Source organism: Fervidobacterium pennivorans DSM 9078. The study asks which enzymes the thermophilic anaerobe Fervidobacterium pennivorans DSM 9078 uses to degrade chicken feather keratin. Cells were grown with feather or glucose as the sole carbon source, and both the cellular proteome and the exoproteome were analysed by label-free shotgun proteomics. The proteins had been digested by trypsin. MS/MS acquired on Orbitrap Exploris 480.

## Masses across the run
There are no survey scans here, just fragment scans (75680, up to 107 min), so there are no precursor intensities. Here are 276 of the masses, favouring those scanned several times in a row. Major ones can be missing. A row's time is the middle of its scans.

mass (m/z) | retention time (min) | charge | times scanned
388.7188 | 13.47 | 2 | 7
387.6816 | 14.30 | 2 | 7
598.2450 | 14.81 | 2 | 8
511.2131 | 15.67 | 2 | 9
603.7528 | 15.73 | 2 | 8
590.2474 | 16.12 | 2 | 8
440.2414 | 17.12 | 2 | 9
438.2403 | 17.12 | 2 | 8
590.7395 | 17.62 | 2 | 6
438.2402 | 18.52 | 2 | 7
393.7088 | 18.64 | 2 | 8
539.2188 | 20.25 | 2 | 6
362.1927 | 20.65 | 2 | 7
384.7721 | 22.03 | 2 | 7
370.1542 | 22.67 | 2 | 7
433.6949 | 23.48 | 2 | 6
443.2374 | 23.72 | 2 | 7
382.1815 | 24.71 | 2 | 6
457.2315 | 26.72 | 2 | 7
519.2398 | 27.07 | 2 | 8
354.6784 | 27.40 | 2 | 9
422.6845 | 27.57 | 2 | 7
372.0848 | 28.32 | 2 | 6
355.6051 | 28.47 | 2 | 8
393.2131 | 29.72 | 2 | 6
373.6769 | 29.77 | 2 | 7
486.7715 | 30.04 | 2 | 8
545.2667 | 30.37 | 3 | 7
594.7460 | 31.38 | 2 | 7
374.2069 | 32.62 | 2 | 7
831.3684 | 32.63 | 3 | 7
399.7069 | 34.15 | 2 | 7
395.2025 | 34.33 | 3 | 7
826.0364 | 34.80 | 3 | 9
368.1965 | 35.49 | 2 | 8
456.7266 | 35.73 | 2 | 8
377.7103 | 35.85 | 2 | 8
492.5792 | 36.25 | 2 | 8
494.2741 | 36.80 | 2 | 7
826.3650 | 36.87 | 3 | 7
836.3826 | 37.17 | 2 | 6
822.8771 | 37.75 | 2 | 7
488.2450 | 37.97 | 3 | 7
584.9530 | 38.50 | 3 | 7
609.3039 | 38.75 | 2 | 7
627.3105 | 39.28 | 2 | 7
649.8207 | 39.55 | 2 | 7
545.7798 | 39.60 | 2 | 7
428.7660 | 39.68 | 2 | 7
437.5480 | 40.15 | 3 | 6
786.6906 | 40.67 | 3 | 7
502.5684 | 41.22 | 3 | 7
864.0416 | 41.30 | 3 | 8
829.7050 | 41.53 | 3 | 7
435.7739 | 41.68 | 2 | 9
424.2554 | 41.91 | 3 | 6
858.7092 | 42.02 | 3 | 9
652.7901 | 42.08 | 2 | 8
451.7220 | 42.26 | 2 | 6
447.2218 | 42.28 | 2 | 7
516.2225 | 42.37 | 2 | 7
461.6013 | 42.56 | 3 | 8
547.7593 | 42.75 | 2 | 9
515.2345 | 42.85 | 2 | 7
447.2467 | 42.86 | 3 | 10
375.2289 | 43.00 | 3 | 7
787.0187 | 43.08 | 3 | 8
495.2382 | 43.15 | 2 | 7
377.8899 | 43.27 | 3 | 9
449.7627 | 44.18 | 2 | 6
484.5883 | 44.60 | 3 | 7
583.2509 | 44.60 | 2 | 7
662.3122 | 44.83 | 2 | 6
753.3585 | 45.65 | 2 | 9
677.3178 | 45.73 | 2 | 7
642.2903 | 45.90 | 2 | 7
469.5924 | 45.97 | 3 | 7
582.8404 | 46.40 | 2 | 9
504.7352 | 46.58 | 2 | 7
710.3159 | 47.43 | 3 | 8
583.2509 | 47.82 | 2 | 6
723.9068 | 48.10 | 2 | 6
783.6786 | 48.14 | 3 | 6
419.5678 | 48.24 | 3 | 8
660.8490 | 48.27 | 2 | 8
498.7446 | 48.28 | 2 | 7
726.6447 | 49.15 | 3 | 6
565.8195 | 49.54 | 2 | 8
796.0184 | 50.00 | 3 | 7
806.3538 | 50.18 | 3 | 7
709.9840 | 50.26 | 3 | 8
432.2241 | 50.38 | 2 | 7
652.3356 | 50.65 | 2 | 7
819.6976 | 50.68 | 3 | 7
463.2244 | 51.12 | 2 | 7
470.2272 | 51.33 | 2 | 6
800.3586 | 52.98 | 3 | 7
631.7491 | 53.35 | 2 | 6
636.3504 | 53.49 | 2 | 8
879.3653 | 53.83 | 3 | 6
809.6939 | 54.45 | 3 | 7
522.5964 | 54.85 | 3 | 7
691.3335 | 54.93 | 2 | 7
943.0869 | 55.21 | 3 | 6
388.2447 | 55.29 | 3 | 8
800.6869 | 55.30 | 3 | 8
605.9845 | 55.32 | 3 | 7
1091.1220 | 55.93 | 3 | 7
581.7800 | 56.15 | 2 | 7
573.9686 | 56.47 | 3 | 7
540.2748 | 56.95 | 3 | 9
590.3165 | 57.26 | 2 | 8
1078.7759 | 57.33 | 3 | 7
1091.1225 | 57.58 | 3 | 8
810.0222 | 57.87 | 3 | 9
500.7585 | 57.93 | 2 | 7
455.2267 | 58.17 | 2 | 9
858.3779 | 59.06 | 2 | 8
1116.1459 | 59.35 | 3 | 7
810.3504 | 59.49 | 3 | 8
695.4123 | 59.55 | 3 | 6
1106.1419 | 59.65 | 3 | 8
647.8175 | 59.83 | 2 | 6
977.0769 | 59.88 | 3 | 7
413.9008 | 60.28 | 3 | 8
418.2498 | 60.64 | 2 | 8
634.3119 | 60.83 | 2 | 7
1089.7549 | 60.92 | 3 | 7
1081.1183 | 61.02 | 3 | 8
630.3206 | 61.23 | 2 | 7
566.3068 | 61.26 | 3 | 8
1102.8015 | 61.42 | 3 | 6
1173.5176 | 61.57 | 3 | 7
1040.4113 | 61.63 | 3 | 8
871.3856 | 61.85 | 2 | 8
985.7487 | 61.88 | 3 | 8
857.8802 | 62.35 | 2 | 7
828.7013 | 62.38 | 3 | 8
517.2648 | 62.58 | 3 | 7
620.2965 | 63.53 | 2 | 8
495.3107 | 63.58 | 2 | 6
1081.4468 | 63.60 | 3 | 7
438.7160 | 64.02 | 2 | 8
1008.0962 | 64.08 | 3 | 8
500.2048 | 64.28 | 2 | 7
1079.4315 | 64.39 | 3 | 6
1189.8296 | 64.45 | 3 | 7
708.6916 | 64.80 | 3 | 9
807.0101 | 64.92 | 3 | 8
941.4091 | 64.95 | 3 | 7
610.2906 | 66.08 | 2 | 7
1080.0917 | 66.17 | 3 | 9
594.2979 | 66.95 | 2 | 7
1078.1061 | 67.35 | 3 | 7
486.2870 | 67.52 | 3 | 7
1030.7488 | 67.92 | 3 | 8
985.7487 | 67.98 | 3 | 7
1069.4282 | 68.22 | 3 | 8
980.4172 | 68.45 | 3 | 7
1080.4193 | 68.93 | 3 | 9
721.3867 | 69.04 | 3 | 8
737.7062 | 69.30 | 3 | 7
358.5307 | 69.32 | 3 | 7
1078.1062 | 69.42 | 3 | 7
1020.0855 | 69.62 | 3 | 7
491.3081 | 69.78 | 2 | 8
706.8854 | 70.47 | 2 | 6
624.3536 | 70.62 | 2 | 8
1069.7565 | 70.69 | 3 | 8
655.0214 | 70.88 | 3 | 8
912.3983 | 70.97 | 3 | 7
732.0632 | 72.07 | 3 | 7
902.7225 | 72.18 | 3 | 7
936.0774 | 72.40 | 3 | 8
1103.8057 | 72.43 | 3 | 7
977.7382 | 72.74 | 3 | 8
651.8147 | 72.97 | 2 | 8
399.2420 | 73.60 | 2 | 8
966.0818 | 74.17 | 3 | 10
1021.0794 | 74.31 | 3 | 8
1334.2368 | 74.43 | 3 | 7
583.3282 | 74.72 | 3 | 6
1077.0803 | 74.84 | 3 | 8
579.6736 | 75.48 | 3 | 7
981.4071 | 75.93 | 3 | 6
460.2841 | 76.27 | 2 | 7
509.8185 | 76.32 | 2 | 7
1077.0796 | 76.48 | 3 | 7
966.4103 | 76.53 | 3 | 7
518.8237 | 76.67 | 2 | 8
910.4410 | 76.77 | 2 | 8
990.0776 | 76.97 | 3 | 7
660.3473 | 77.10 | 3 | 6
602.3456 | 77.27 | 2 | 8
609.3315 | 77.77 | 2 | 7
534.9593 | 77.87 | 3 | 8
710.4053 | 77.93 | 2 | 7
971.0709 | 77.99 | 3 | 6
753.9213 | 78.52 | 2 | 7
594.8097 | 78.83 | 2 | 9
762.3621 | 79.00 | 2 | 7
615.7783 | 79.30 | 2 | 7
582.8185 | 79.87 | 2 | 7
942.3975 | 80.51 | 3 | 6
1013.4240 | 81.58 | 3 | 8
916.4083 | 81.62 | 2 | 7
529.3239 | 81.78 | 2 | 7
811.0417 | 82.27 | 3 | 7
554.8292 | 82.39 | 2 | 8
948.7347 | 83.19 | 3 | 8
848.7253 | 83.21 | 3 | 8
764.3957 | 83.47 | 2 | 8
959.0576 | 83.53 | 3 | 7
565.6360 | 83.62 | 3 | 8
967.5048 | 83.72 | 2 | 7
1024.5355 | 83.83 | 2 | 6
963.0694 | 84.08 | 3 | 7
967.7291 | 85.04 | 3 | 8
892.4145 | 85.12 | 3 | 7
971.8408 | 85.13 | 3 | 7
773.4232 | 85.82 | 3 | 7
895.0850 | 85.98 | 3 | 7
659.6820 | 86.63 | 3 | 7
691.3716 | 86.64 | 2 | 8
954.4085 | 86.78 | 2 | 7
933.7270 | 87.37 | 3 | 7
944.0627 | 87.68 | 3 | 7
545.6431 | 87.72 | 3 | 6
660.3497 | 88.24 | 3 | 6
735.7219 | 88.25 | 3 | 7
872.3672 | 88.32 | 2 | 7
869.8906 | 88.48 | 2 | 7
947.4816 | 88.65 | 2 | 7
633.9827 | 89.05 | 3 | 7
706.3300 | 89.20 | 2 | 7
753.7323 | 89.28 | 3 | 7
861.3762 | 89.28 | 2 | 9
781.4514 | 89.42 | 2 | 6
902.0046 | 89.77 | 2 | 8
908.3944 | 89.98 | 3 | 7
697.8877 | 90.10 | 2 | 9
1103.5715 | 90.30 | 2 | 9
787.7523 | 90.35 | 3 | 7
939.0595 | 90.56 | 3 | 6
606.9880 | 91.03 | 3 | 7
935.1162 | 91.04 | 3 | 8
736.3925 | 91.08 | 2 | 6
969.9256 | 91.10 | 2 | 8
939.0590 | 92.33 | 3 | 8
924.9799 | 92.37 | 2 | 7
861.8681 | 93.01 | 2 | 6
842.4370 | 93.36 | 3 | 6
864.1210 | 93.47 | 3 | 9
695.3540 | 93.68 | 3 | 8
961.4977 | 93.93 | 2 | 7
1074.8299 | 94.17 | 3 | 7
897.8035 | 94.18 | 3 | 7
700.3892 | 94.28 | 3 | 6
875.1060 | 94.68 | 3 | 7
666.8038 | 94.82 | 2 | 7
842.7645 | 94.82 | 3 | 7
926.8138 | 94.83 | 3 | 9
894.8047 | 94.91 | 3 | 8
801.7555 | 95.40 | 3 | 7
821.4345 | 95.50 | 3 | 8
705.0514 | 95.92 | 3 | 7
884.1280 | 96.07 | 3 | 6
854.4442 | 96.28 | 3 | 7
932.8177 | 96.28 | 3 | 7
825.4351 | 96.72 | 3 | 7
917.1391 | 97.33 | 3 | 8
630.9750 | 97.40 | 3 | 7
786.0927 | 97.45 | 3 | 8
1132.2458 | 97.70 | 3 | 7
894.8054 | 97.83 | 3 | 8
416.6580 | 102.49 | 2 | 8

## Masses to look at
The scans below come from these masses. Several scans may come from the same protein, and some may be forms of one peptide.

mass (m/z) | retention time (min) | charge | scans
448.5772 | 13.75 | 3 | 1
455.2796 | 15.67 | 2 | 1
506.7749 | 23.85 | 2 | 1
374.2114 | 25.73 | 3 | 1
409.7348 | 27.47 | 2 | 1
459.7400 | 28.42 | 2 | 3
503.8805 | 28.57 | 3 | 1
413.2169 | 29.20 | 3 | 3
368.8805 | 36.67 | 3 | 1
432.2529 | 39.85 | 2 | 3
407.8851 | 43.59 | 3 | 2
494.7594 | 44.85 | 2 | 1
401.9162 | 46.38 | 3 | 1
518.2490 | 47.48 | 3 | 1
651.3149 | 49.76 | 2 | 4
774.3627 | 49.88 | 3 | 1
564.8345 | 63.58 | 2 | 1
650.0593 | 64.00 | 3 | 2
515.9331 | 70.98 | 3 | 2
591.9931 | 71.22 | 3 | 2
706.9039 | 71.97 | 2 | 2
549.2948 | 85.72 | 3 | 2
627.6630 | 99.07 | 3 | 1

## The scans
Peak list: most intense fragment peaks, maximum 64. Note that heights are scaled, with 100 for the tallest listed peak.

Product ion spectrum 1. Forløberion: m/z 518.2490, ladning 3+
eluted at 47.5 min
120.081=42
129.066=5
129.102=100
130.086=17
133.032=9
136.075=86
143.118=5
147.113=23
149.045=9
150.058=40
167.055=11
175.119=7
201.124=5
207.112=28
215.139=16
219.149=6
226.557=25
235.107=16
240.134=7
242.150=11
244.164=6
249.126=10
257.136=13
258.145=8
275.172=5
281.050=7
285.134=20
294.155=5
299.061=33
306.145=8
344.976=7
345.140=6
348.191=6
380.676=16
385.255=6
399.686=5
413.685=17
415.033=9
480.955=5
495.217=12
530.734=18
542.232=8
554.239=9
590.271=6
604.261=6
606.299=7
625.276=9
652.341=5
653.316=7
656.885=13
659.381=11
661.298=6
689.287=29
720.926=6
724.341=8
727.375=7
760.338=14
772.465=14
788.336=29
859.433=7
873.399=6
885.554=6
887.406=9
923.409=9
Ion assignments: immonium F (120.08), y1-H2O (129.10), y1-NH3 (130.09), immonium Y (136.08), y1 (147.11), a2 (257.14), y2-NH3 (258.15), y2 (275.17), b2 (285.13), b7(2+) (413.69), b8(2+) (495.22), b9(2+) (530.73), b5 (542.23), y10(2+) (606.30), y6 (727.38)
Best match: HFGAEFHYAFAQK
Certainty: confident, 99%
Other possibilities: -

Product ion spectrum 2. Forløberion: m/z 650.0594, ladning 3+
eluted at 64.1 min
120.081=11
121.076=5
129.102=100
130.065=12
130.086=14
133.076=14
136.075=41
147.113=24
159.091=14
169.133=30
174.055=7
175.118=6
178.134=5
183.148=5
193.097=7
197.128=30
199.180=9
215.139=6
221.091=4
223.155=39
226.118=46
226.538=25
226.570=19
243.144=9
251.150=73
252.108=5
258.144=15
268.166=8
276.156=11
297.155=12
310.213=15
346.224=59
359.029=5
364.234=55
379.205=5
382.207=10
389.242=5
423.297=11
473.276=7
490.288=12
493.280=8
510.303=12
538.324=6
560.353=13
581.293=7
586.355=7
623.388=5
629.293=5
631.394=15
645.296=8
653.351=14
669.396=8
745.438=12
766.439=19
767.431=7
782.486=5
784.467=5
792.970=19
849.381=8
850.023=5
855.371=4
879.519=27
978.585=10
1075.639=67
Ion assignments: y1-H2O (129.10), y1-NH3 (130.09), immonium Y (136.08), y1 (147.11), int PV-CO (169.13), int PV (197.13), int TI (215.14), a2 (223.16), int NK (243.14), b2 (251.15), y2-H2O (258.14), int PVA (268.17), y2 (276.16), int IPV (310.21), b3-H2O (346.22), b3 (364.23), int PVAN (382.21), y3 (389.24), int LIPV (423.30), y4 (490.29), int PVANK (510.30), y9(2+) (538.32), b5 (560.35), b6 (631.39), y5 (653.35), b7 (745.44), y6 (766.44), y14-NH3(2+) (784.47), y14(2+) (792.97), y7 (879.52), y8 (978.59), y9 (1075.64)
Best match: HLIPVANKPVILYTIEK
Certainty: confident, 99%
Other possibilities: -

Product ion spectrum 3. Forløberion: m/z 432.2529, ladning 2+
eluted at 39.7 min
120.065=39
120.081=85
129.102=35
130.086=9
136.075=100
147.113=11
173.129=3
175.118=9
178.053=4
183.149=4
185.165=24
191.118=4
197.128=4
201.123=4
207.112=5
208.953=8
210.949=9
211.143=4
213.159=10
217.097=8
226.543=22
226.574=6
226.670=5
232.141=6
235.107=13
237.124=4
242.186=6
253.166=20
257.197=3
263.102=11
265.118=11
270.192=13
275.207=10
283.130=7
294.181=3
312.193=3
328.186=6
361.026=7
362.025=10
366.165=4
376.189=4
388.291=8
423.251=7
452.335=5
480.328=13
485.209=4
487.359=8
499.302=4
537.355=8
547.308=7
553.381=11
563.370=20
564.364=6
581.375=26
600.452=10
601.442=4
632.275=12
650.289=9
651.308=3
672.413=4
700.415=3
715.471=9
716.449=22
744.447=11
Ion assignments: y1 (120.07), immonium Y (136.08), b2-NH3 (253.17), y2-H2O (265.12), b2 (270.19), y2 (283.13), int PLT-H2O (294.18), int PLT (312.19), y3-H2O (366.17), precursor-H2O(2+) (423.25), a4 (452.34), b4 (480.33), a5 (553.38), b5-H2O (563.37), b5 (581.38), a6 (716.45), b6 (744.45)
Best match: LRPLTYT
Certainty: probable, 90%
Other possibilities: -

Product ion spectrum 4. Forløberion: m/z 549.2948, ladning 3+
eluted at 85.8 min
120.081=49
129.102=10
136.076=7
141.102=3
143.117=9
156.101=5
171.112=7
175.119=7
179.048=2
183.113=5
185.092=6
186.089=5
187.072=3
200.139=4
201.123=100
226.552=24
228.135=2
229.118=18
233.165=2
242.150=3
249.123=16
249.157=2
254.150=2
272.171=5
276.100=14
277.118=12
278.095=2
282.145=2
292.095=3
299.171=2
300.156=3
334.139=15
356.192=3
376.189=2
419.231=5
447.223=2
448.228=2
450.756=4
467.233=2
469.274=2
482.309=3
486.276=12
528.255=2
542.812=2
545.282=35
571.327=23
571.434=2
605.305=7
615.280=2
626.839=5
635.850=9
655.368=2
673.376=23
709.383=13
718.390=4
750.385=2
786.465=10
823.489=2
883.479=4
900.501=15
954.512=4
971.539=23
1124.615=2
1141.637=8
Ion assignments: immonium F (120.08), int GI-CO (143.12), int GI (171.11), y1 (175.12), int PS (185.09), int AN (186.09), int EG (187.07), int NI-CO (200.14), a2 (201.12), int NI (228.14), b2 (229.12), int GIA (242.15), int FE-CO (249.12), int FE (277.12), int EGI-H2O (282.15), int IAN (299.17), int EGI (300.16), int FEG (334.14), int GIAN (356.19), b3 (376.19), int IFEG (447.22), y3 (448.23), y7(2+) (450.76), y8(2+) (486.28), y4-NH3 (528.26), y9(2+) (542.81), y4 (545.28), y10(2+) (571.33), y11-H2O(2+) (626.84), y11(2+) (635.85), y5-H2O (655.37), y5 (673.38), y12(2+) (709.38), y6 (786.47), y7-NH3 (883.48), y7 (900.50), y8-NH3 (954.51), y8 (971.54), y10-NH3 (1124.62), y10 (1141.64)
Best match: DIFEGIANIKPSWR
Certainty: confident, 99%
Other possibilities: -

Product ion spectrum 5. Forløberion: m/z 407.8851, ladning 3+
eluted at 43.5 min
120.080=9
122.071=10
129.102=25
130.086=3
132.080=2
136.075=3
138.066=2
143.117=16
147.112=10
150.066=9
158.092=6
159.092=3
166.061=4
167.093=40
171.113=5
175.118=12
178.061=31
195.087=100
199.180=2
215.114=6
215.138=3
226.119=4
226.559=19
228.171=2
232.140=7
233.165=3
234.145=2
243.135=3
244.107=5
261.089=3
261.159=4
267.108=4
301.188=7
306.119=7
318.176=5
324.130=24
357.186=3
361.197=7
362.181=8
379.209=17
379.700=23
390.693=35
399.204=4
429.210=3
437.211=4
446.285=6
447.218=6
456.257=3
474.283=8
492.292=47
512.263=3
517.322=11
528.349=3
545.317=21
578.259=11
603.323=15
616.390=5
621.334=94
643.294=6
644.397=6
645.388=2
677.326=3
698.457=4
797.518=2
Ion assignments: immonium F (120.08), y1-H2O (129.10), y1-NH3 (130.09), y1 (147.11), y3 (318.18), b3 (361.20), b7-H2O(2+) (379.21), b7-NH3(2+) (379.70), y4-H2O (429.21), a4 (446.29), y4 (447.22), b4 (474.28), a5 (517.32), b5 (545.32), y5 (578.26), y6 (677.33)
Best match: RFGIAVMEGNK
Certainty: confident, 99%
Other possibilities: -

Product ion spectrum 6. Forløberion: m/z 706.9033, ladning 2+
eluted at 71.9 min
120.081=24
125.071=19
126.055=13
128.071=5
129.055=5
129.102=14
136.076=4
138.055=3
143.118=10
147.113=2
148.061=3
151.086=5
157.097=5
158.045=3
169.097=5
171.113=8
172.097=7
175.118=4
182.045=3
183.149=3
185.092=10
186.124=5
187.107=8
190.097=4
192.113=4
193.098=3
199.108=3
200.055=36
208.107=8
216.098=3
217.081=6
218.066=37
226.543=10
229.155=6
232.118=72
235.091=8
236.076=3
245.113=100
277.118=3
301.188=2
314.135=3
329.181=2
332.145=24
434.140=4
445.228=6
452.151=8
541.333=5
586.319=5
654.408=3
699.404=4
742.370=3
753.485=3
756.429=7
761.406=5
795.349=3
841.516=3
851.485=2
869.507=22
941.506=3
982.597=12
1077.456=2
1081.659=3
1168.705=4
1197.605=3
Ion assignments: y1 (148.06), b3 (216.10), y2 (245.11), a4 (301.19), y3-H2O (314.14), b4 (329.18), y3 (332.15), b11(2+) (541.33), b6 (586.32), b7 (699.40), b8 (756.43), a9 (841.52), b9 (869.51), b10 (982.60), b11 (1081.66), b12 (1168.71)
Best match: SAGIKEIGIIVSPE
Certainty: confident, 99%
Other possibilities: -

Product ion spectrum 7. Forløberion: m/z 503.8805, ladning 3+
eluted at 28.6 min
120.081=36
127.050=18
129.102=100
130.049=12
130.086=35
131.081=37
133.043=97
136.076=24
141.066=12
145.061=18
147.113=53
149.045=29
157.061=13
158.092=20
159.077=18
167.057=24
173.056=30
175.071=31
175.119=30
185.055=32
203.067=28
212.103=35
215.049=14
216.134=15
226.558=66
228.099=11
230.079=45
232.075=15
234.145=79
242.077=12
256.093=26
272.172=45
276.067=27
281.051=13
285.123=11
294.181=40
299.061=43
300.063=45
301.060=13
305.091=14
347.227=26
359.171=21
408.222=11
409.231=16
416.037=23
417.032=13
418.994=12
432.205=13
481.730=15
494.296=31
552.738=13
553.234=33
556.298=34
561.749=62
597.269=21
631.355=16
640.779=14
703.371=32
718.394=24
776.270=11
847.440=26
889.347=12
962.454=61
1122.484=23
Ion assignments: immonium F (120.08), y1-H2O (129.10), y1-NH3 (130.09), immonium C(cam) (133.04), y1 (147.11), y2-H2O (216.13), b3 (230.08), y2 (234.15), y3 (347.23), y8(2+) (481.73), y4 (494.30), y9-H2O(2+) (552.74), y9-NH3(2+) (553.23), y9(2+) (561.75), y10(2+) (597.27), y5 (631.36), y11(2+) (640.78), y6 (718.39), y7 (847.44), y8 (962.45), y9 (1122.48)
Best match: GGDSAC[Carbamidomethyl]DESHFLSK
Certainty: confident, 99%
Other possibilities: -

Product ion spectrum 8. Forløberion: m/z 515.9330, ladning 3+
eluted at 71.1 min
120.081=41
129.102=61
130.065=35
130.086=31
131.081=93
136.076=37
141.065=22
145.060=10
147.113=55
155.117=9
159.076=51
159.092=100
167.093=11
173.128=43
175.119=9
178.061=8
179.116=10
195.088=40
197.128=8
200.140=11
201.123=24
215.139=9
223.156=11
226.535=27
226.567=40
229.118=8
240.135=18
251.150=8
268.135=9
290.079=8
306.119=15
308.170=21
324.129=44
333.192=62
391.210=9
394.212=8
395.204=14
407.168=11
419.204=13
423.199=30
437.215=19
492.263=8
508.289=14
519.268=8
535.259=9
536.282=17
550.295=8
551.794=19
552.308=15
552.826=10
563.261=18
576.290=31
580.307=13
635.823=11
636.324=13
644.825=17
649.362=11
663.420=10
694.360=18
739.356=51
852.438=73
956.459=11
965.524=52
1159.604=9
Ion assignments: y1-H2O (129.10), y1-NH3 (130.09), a2 (131.08), immonium Y (136.08), b2-H2O (141.07), y1 (147.11), b2 (159.08), immonium W (159.09), int GH-CO (167.09), int TV-CO (173.13), int GH (195.09), int TV (201.12), int HI-CO (223.16), int VE (229.12), b3-H2O (240.14), int HI (251.15), int EGH-H2O (306.12), int GHI (308.17), int EGH (324.13), y2 (333.19), int YGW (407.17), int VEGH (423.20), int EGHI (437.22), y3 (519.27), y8(2+) (551.79), b6-H2O (563.26), y4 (576.29), y9(2+) (580.31), y10-H2O(2+) (635.82), y10-H2O(2+) iso1 (636.32), y10(2+) (644.83), b7 (694.36), y5 (739.36), y6 (852.44), y7 (965.52), y9 (1159.60)
Best match: GTVEGHIIYGWWK
Certainty: confident, 99%
Other possibilities: -

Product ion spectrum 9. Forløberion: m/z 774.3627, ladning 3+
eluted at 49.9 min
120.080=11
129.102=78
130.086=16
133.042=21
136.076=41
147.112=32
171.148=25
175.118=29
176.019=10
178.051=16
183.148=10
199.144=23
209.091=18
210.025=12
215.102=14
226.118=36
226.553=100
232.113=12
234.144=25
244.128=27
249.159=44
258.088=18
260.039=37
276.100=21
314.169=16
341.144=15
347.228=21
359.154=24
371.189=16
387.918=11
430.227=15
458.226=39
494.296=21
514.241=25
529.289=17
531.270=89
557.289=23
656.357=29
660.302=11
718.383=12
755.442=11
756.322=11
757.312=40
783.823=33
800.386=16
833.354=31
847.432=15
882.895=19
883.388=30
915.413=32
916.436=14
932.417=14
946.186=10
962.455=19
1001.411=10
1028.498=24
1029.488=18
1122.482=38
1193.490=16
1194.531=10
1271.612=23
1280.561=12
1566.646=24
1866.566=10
Compared with scan 7, the neutral mass is about 811.45 Da heavier. Shared peaks include scan 7's y1, y2, y3, y4, y6, y7, y8 and y9.
Ion assignments: immonium F (120.08), y1-H2O (129.10), y1-NH3 (130.09), immonium C(cam) (133.04), y1 (147.11), b2-H2O (226.12), y2 (234.14), b2 (244.13), int DVV (314.17), b3-H2O (341.14), y3 (347.23), b3 (359.15), a4 (430.23), b4 (458.23), y4 (494.30), b5 (557.29), b6 (656.36), y6 (718.38), y15(2+) (783.82), y16(2+) (833.35), y7 (847.43), y17(2+) (882.90), y17(2+) iso1 (883.39), y18(2+) (932.42), y8 (962.46), y9 (1122.48), y11 (1280.56), y15 (1566.65)
Best match: DKDVVVVGGGDSAC[Carbamidomethyl]DESHFLSK
Certainty: confident, 99%
Other possibilities: -

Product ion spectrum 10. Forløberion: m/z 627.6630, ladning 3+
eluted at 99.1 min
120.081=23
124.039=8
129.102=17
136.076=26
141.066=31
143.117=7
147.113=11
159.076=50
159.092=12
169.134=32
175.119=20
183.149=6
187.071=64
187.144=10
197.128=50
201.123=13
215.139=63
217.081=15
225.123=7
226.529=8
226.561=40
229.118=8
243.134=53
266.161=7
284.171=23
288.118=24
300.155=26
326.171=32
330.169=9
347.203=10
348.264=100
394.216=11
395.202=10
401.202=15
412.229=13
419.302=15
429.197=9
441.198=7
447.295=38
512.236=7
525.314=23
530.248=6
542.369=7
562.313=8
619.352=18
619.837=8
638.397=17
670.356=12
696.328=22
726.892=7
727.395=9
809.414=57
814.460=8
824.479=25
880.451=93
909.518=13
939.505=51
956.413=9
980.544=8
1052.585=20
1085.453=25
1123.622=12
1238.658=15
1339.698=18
Ion assignments: y1-H2O (129.10), y1 (147.11), a2 (159.08), immonium W (159.09), b2 (187.07), y2-H2O (266.16), y2 (284.17), int TDA (288.12), b3 (300.16), y3-H2O (394.22), y3-NH3 (395.20), a4 (401.20), y3 (412.23), b4 (429.20), y4 (525.31), y9(2+) (562.31), y5 (638.40), y11(2+) (670.36), y12(2+) (726.89), y12(2+) iso1 (727.40), y6 (824.48), y7 (939.51), y8 (1052.59), y9 (1123.62), y10 (1238.66), y11 (1339.70)
Best match: GELEITDAIDWLIQHK
Certainty: confident, 99%
Other possibilities: -

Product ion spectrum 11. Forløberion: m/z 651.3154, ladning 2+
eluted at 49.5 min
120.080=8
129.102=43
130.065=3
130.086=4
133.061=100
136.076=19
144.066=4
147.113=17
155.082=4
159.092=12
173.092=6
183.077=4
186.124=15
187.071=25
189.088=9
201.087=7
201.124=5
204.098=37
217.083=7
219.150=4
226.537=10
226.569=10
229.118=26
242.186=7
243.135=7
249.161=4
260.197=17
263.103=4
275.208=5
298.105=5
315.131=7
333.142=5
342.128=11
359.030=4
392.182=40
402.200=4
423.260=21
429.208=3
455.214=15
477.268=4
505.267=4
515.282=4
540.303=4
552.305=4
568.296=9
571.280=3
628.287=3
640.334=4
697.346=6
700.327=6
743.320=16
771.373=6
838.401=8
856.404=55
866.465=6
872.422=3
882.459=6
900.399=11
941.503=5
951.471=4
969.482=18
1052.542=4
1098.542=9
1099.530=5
Ion assignments: y1 (133.06), int EA-CO (173.09), int EA-H2O (183.08), int GK (186.12), y2-NH3 (187.07), a2 (189.09), int EA (201.09), int DL-CO (201.12), y2 (204.10), b2 (217.08), int DL (229.12), int IE (243.14), y3-H2O (315.13), y3 (333.14), int PED (342.13), b4 (402.20), int PEDL (455.21), int PEDLI (568.30), b6 (628.29), b7 (743.32), b8-H2O (838.40), b8 (856.40), b9-H2O (951.47), b9 (969.48), b10 (1098.54)
Best match: DTGKPEDLIEAN
Certainty: confident, 99%
Other possibilities: -

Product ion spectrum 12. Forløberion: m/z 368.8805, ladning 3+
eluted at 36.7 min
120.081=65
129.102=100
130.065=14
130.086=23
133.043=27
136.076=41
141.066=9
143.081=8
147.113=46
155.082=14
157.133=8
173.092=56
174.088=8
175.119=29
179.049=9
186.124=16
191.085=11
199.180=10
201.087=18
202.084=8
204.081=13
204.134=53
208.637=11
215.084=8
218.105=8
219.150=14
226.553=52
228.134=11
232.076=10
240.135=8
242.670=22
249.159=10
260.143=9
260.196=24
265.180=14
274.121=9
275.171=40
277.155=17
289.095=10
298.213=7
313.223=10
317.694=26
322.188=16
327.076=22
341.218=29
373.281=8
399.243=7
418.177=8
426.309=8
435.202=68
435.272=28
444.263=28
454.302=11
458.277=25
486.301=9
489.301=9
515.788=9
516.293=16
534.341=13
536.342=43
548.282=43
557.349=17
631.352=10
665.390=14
Ion assignments: y1-H2O (129.10), y1-NH3 (130.09), immonium C(cam) (133.04), y1 (147.11), y2-H2O (186.12), y2 (204.13), y4(2+) (218.11), b2 (260.14), y3 (275.17), int C[Carbamidomethyl]AG (289.10), int AII (298.21), int KAI (313.22), y4-NH3 (418.18), int KAII (426.31), y4 (435.20), b4 (444.26), y5 (548.28), b5 (557.35)
Best match: MKAIILC[Carbamidomethyl]AGK
Certainty: confident, 99%
Other possibilities: -

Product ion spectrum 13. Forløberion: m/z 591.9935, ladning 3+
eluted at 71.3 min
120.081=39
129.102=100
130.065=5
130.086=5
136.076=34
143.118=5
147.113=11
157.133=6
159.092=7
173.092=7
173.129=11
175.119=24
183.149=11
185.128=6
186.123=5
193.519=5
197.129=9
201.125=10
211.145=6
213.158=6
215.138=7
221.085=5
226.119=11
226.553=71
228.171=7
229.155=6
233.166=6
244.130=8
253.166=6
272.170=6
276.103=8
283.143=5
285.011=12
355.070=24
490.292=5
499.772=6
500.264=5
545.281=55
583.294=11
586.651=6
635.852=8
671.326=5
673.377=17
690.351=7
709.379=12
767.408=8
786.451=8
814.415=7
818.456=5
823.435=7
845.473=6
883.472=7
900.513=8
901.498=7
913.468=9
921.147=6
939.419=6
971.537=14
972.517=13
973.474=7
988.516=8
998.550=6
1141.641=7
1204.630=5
Compared with scan 4, this peptide measures about 128.10 Da heavier. Shared peaks include scan 4's y4, y5, y6, y7, y8, y10, y11(2+) and y12(2+).
Ion assignments: immonium F (120.08), immonium W (159.09), y1 (175.12), b2-H2O (226.12), b2 (244.13), y4 (545.28), y11(2+) (635.85), y5 (673.38), b6 (690.35), y12(2+) (709.38), y6 (786.45), y14(2+) (823.44), y7-NH3 (883.47), y7 (900.51), y8 (971.54), b9 (988.52), y10 (1141.64)
Best match: KDIFEGIANIKPSWR
Certainty: confident, 99%
Other possibilities: -

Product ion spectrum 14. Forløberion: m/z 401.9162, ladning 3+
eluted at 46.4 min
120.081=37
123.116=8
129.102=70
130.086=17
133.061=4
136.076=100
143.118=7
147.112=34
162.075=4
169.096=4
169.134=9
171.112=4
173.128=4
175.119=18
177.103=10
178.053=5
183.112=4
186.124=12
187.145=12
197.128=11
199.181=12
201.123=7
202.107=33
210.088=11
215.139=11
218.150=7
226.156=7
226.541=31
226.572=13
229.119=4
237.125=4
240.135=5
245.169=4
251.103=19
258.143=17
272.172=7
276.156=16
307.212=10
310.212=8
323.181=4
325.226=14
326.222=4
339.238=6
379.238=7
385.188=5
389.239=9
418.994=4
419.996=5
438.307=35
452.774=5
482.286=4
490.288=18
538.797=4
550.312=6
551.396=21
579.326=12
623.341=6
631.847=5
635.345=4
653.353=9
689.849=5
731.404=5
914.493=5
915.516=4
Relative to scan 2, this peptide measures about 744.43 Da lighter. The peaks in common include that scan's y1, y2, y3, y4 and y5.
Ion assignments: y1-H2O (129.10), y1-NH3 (130.09), immonium Y (136.08), y1 (147.11), b2 (226.16), y2-H2O (258.14), y2 (276.16), b3-H2O (307.21), int PVI (310.21), b3 (325.23), y3 (389.24), b4 (438.31), y4 (490.29), b5 (551.40), y5-H2O (635.35), y5 (653.35)
Best match: KPVILYTIEK
Certainty: confident, 99%
Other possibilities: -

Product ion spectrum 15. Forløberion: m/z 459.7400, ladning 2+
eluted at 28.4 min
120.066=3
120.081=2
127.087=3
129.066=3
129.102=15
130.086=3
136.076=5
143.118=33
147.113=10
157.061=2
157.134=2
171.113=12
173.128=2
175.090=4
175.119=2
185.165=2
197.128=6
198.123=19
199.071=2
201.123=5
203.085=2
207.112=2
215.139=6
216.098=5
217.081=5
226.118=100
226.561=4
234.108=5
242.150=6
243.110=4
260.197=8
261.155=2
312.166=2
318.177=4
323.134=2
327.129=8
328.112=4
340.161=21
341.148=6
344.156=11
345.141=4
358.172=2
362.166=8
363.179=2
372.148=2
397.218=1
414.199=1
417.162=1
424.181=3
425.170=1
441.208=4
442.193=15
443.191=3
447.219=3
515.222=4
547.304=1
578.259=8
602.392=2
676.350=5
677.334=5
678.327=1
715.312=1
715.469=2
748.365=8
Compared with scan 5, this peptide measures about 303.17 Da lighter. Shared peaks include that scan's y1, y3, y4, y5 and y6. Shifted by that mass: scan 5's b4 to 171.11 (b2 here), b5 to 242.15 (b3 here).
Ion assignments: y1-H2O (129.10), y1-NH3 (130.09), a2 (143.12), y1 (147.11), b2 (171.11), b3 (242.15), y2 (261.16), y3 (318.18), y4 (447.22), y5 (578.26), y6 (677.33), y7 (748.37)
Best match: GIAVMEGNK
Certainty: confident, 99%
Other possibilities: -

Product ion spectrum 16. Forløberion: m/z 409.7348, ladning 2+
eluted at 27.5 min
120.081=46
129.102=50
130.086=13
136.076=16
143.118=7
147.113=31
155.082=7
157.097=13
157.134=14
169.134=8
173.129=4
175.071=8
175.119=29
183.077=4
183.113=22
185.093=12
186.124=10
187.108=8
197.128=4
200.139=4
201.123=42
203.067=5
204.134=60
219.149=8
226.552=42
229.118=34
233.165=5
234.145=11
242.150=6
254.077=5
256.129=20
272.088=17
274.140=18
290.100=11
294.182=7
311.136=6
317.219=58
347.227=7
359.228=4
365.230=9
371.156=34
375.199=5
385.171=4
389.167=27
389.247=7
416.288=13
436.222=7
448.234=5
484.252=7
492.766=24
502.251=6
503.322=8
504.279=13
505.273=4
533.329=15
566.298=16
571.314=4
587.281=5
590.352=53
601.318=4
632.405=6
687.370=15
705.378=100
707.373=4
Ion assignments: y1-H2O (129.10), y1-NH3 (130.09), y1 (147.11), int SS (175.07), y2-H2O (186.12), y2-NH3 (187.11), a2 (201.12), int DS (203.07), y2 (204.13), b2 (229.12), int SSV-H2O (256.13), int DSS-H2O (272.09), int SSV (274.14), int DSS (290.10), y3 (317.22), b4-H2O (385.17), int DSSV (389.17), y4 (416.29), b5 (502.25), y5 (503.32), y6 (590.35), y7-H2O (687.37), y7 (705.38)
Best match: IDSSVIGK
Certainty: confident, 99%
Other possibilities: -

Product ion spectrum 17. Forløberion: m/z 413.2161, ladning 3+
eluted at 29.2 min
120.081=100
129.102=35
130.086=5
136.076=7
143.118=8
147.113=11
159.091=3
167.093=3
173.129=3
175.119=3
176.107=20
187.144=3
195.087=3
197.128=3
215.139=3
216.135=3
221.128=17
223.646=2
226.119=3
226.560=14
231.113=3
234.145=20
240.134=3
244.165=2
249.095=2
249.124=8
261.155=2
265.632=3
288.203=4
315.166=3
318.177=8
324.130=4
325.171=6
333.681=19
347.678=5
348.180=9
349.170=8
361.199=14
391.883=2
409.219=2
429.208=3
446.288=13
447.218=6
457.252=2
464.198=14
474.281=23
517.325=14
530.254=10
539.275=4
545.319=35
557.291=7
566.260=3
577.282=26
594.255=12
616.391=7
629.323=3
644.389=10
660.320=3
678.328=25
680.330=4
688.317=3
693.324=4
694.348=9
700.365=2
Against scan 5, this peptide measures about 15.99 Da heavier. Recurring here: that scan's b3, b4, b5, y1, y3 and y4. Moved by the same mass: scan 5's y5 to 594.26, y6 to 693.32.
Ion assignments: immonium F (120.08), y1-H2O (129.10), y1-NH3 (130.09), y1 (147.11), y2 (261.16), y3 (318.18), b3 (361.20), precursor-CH4SO(3+) (391.88), y4-H2O (429.21), a4 (446.29), y4 (447.22), b4-NH3 (457.25), b4 (474.28), a5 (517.33), y5-CH4SO (530.25), b5 (545.32), y5 (594.26), a6 (616.39), y6-CH4SO (629.32), b6 (644.39), y6 (693.32), y7-CH4SO (700.37)
Best match: RFGIAVM[Oxidation]EGNK
Certainty: confident, 99%
Other possibilities: -

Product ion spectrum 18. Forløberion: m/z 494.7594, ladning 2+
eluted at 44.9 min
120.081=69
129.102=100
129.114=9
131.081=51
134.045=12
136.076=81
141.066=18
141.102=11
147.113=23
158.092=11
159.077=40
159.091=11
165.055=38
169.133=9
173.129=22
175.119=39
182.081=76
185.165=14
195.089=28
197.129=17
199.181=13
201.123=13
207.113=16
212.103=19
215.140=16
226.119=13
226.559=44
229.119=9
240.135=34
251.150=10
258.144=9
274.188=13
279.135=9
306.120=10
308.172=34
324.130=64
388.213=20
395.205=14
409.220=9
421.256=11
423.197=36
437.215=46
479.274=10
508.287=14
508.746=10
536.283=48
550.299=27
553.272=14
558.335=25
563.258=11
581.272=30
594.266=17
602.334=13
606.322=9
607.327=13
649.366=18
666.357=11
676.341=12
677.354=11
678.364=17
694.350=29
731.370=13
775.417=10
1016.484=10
Relative to scan 8, this peptide measures about 557.27 Da lighter. Recurring here: that scan's b2 and b7. Moved by the same mass: that scan's y5 to 182.08 (y1 here), y9 to 602.33 (y5 here).
Ion assignments: a2 (131.08), immonium Y (136.08), b2-H2O (141.07), b2 (159.08), y1 (182.08), b3-H2O (240.14), b3 (258.14), int EGH-H2O (306.12), int GHI (308.17), int EGH (324.13), int GHII (421.26), int VEGH (423.20), int EGHI (437.22), a6 (553.27), b6-H2O (563.26), b6 (581.27), y5 (602.33), a7 (666.36), b7-H2O (676.34), b7 (694.35), y6 (731.37)
Best match: GTVEGHIIY
Certainty: confident, 99%
Other possibilities: -

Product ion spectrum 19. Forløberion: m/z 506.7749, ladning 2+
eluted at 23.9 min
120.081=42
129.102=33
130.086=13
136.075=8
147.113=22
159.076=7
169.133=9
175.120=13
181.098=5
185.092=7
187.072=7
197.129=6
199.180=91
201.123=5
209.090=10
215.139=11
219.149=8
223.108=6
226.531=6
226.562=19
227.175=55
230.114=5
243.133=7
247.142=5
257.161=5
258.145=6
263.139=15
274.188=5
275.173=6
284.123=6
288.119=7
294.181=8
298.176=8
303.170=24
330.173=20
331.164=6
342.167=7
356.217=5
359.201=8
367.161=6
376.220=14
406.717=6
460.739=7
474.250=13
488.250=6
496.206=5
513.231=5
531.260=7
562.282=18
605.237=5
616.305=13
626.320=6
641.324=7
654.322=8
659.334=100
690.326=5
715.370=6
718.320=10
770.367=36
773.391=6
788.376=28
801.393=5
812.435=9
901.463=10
Ion assignments: y1 (175.12), b2 (201.12), b3 (298.18), y3 (359.20), y7(2+) (406.72), y4 (488.25), y5 (616.31), y6 (715.37), y7 (812.44)
Best match: LSPVQEPSR
Certainty: probable, 85%
Other possibilities: -

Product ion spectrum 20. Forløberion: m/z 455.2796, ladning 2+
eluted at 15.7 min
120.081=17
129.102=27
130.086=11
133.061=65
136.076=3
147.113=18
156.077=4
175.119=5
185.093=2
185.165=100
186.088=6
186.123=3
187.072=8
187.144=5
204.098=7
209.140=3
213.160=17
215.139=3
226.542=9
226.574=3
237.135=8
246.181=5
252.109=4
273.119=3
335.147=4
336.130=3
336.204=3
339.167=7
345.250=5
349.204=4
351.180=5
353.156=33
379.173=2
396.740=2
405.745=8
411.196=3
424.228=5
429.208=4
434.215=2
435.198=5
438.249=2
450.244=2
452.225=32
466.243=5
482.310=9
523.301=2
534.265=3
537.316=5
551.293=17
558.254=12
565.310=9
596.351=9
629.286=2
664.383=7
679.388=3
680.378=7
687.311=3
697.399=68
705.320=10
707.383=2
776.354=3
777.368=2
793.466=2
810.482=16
Ion assignments: y1-H2O (129.10), y1-NH3 (130.09), y1 (147.11), a2 (185.17), int IT-CO (187.14), int HV-CO (209.14), b2 (213.16), int IT (215.14), int HV (237.14), y2 (246.18), int NH (252.11), int TNH-H2O (335.15), int HVV (336.20), y3 (345.25), y6(2+) (349.20), int NHV (351.18), int TNH (353.16), y7-H2O(2+) (396.74), y7(2+) (405.75), int NHVV (450.24), int TNHV (452.23), int ITNH (466.24), y4 (482.31), a5 (537.32), b5 (565.31), y5 (596.35), b6 (664.38), y6-H2O (679.39), y6-NH3 (680.38), y6 (697.40), y7 (810.48)
Best match: VITNHVVK
Certainty: confident, 99%
Other possibilities: -

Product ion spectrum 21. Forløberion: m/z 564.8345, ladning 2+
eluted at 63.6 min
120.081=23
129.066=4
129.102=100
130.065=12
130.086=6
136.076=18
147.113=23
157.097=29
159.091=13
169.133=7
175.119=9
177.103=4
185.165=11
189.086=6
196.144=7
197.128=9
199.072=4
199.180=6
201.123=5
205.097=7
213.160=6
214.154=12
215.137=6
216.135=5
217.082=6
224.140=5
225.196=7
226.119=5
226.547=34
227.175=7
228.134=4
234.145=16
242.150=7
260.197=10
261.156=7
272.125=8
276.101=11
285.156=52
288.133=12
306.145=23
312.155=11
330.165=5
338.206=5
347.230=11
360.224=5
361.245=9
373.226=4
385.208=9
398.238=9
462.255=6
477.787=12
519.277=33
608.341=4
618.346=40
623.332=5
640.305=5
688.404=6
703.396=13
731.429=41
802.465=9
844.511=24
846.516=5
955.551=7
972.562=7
Ion assignments: a2 (129.10), y1-NH3 (130.09), y1 (147.11), b2 (157.10), int IV-CO (185.17), int II-CO (199.18), int LS (201.12), int IV (213.16), int QI-CO (214.15), y2-H2O (216.14), int II (227.18), int VQ (228.13), y2 (234.15), int QI (242.15), int VGD (272.13), b3 (285.16), y3 (347.23), int IVGD (385.21), b4 (398.24), y4 (462.26), y9-H2O(2+) (477.79), y5 (519.28), y6 (618.35), y7 (731.43), y8 (844.51), y9-NH3 (955.55), y9 (972.56)
Best match: GVQIIVGDLSK
Certainty: confident, 99%
Other possibilities: -

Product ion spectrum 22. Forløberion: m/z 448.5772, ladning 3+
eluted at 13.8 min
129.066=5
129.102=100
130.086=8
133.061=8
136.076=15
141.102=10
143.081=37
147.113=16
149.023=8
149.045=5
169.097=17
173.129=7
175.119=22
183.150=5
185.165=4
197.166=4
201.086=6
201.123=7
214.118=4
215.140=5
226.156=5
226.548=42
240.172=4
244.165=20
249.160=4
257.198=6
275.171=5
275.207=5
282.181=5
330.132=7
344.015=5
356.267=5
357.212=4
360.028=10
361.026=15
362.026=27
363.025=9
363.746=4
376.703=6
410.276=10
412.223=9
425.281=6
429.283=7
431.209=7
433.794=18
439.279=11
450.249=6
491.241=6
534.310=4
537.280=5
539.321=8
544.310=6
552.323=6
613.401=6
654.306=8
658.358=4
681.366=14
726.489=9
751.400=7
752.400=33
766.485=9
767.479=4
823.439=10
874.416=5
Ion assignments: y1-H2O (129.10), y1-NH3 (130.09), y1 (147.11), y2-H2O (226.16), y2 (244.17), b3 (357.21), y4 (429.28), b5-H2O (539.32), y5 (544.31), y6 (658.36), y8 (874.42)
Best match: KVEISENDGKPK
Certainty: probable, 90%
Other possibilities: -

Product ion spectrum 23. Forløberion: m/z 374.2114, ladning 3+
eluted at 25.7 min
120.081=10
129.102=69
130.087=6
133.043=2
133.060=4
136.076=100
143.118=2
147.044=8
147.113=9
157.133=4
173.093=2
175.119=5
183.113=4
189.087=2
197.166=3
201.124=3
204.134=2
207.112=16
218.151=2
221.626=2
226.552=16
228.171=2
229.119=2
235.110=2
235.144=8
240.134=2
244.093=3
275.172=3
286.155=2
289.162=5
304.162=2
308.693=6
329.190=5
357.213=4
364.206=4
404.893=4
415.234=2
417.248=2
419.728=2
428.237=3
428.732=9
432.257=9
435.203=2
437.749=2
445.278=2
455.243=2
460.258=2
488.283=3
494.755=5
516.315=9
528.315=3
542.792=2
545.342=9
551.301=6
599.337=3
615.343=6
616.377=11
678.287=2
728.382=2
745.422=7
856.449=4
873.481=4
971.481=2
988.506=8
Against scan 12, the neutral mass is about 15.99 Da heavier. Recurring here: that scan's y1, y2, y3 and y4. Moved by the same mass: that scan's b4 to 460.26.
Ion assignments: y1-H2O (129.10), y1-NH3 (130.09), immonium C(cam) (133.04), y1 (147.11), y2 (204.13), b4-H2O(2+) (221.63), y3 (275.17), y4 (435.20), b4 (460.26)
Best match: M[Oxidation]KAIILC[Carbamidomethyl]AGK
Certainty: probable, 90%
Other possibilities: -

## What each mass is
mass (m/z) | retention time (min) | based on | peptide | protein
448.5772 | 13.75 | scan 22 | KVEISENDGKPK | Glucose-1-phosphate thymidylylransferase, long form (H9UEH5)
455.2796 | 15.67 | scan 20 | VITNHVVK | Thioredoxin reductase (H9UCN5)
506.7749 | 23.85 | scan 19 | LSPVQEPSR | Glucose-1-phosphate thymidylylransferase, long form (H9UEH5)
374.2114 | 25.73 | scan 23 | M[Oxidation]KAIILC[Carbamidomethyl]AGK | Glucose-1-phosphate thymidylylransferase, long form (H9UEH5)
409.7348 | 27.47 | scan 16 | IDSSVIGK | Glucose-1-phosphate thymidylylransferase, long form (H9UEH5)
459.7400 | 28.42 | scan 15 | GIAVMEGNK | Glucose-1-phosphate thymidylylransferase, long form (H9UEH5)
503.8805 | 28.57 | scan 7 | GGDSAC[Carbamidomethyl]DESHFLSK | Thioredoxin reductase (H9UCN5)
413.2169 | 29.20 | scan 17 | RFGIAVM[Oxidation]EGNK | Glucose-1-phosphate thymidylylransferase, long form (H9UEH5)
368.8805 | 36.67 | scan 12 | MKAIILC[Carbamidomethyl]AGK | Glucose-1-phosphate thymidylylransferase, long form (H9UEH5)
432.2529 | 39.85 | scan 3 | LRPLTYT | Glucose-1-phosphate thymidylylransferase, long form (H9UEH5)
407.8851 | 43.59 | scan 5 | RFGIAVMEGNK | Glucose-1-phosphate thymidylylransferase, long form (H9UEH5)
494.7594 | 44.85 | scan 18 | GTVEGHIIY | Glucose-1-phosphate thymidylylransferase, long form (H9UEH5)
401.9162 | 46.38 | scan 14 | KPVILYTIEK | Glucose-1-phosphate thymidylylransferase, long form (H9UEH5)
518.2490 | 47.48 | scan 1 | HFGAEFHYAFAQK | Thioredoxin reductase (H9UCN5)
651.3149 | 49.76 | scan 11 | DTGKPEDLIEAN | Glucose-1-phosphate thymidylylransferase, long form (H9UEH5)
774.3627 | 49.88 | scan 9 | DKDVVVVGGGDSAC[Carbamidomethyl]DESHFLSK | Thioredoxin reductase (H9UCN5)
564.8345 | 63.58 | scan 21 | GVQIIVGDLSK | Glucose-1-phosphate thymidylylransferase, long form (H9UEH5)
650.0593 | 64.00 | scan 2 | HLIPVANKPVILYTIEK | Glucose-1-phosphate thymidylylransferase, long form (H9UEH5)
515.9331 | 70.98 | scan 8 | GTVEGHIIYGWWK | Glucose-1-phosphate thymidylylransferase, long form (H9UEH5)
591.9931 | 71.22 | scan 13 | KDIFEGIANIKPSWR | Glucose-1-phosphate thymidylylransferase, long form (H9UEH5)
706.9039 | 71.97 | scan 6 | SAGIKEIGIIVSPE | Glucose-1-phosphate thymidylylransferase, long form (H9UEH5)
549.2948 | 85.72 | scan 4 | DIFEGIANIKPSWR | Glucose-1-phosphate thymidylylransferase, long form (H9UEH5)
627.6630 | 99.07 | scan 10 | GELEITDAIDWLIQHK | Glucose-1-phosphate thymidylylransferase, long form (H9UEH5)

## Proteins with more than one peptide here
- Scans 1, 7, 9 and 20: 4 peptides of Thioredoxin reductase (Ferpe_1185, H9UCN5). These scans cover residues 86-98, 158-179 and 211-218 of its 318 residues.
- Scans 2, 3, 4, 5, 6, 8, 10, 11, 12, 13, 14, 15, 16, 17, 18, 19, 21, 22 and 23: 17 peptides of Glucose-1-phosphate thymidylylransferase, long form (Ferpe_1869, H9UEH5). These scans cover residues 1-10, 14-20, 24-40, 43-56, 134-152, 177-232 and 324-354 of its 359 residues.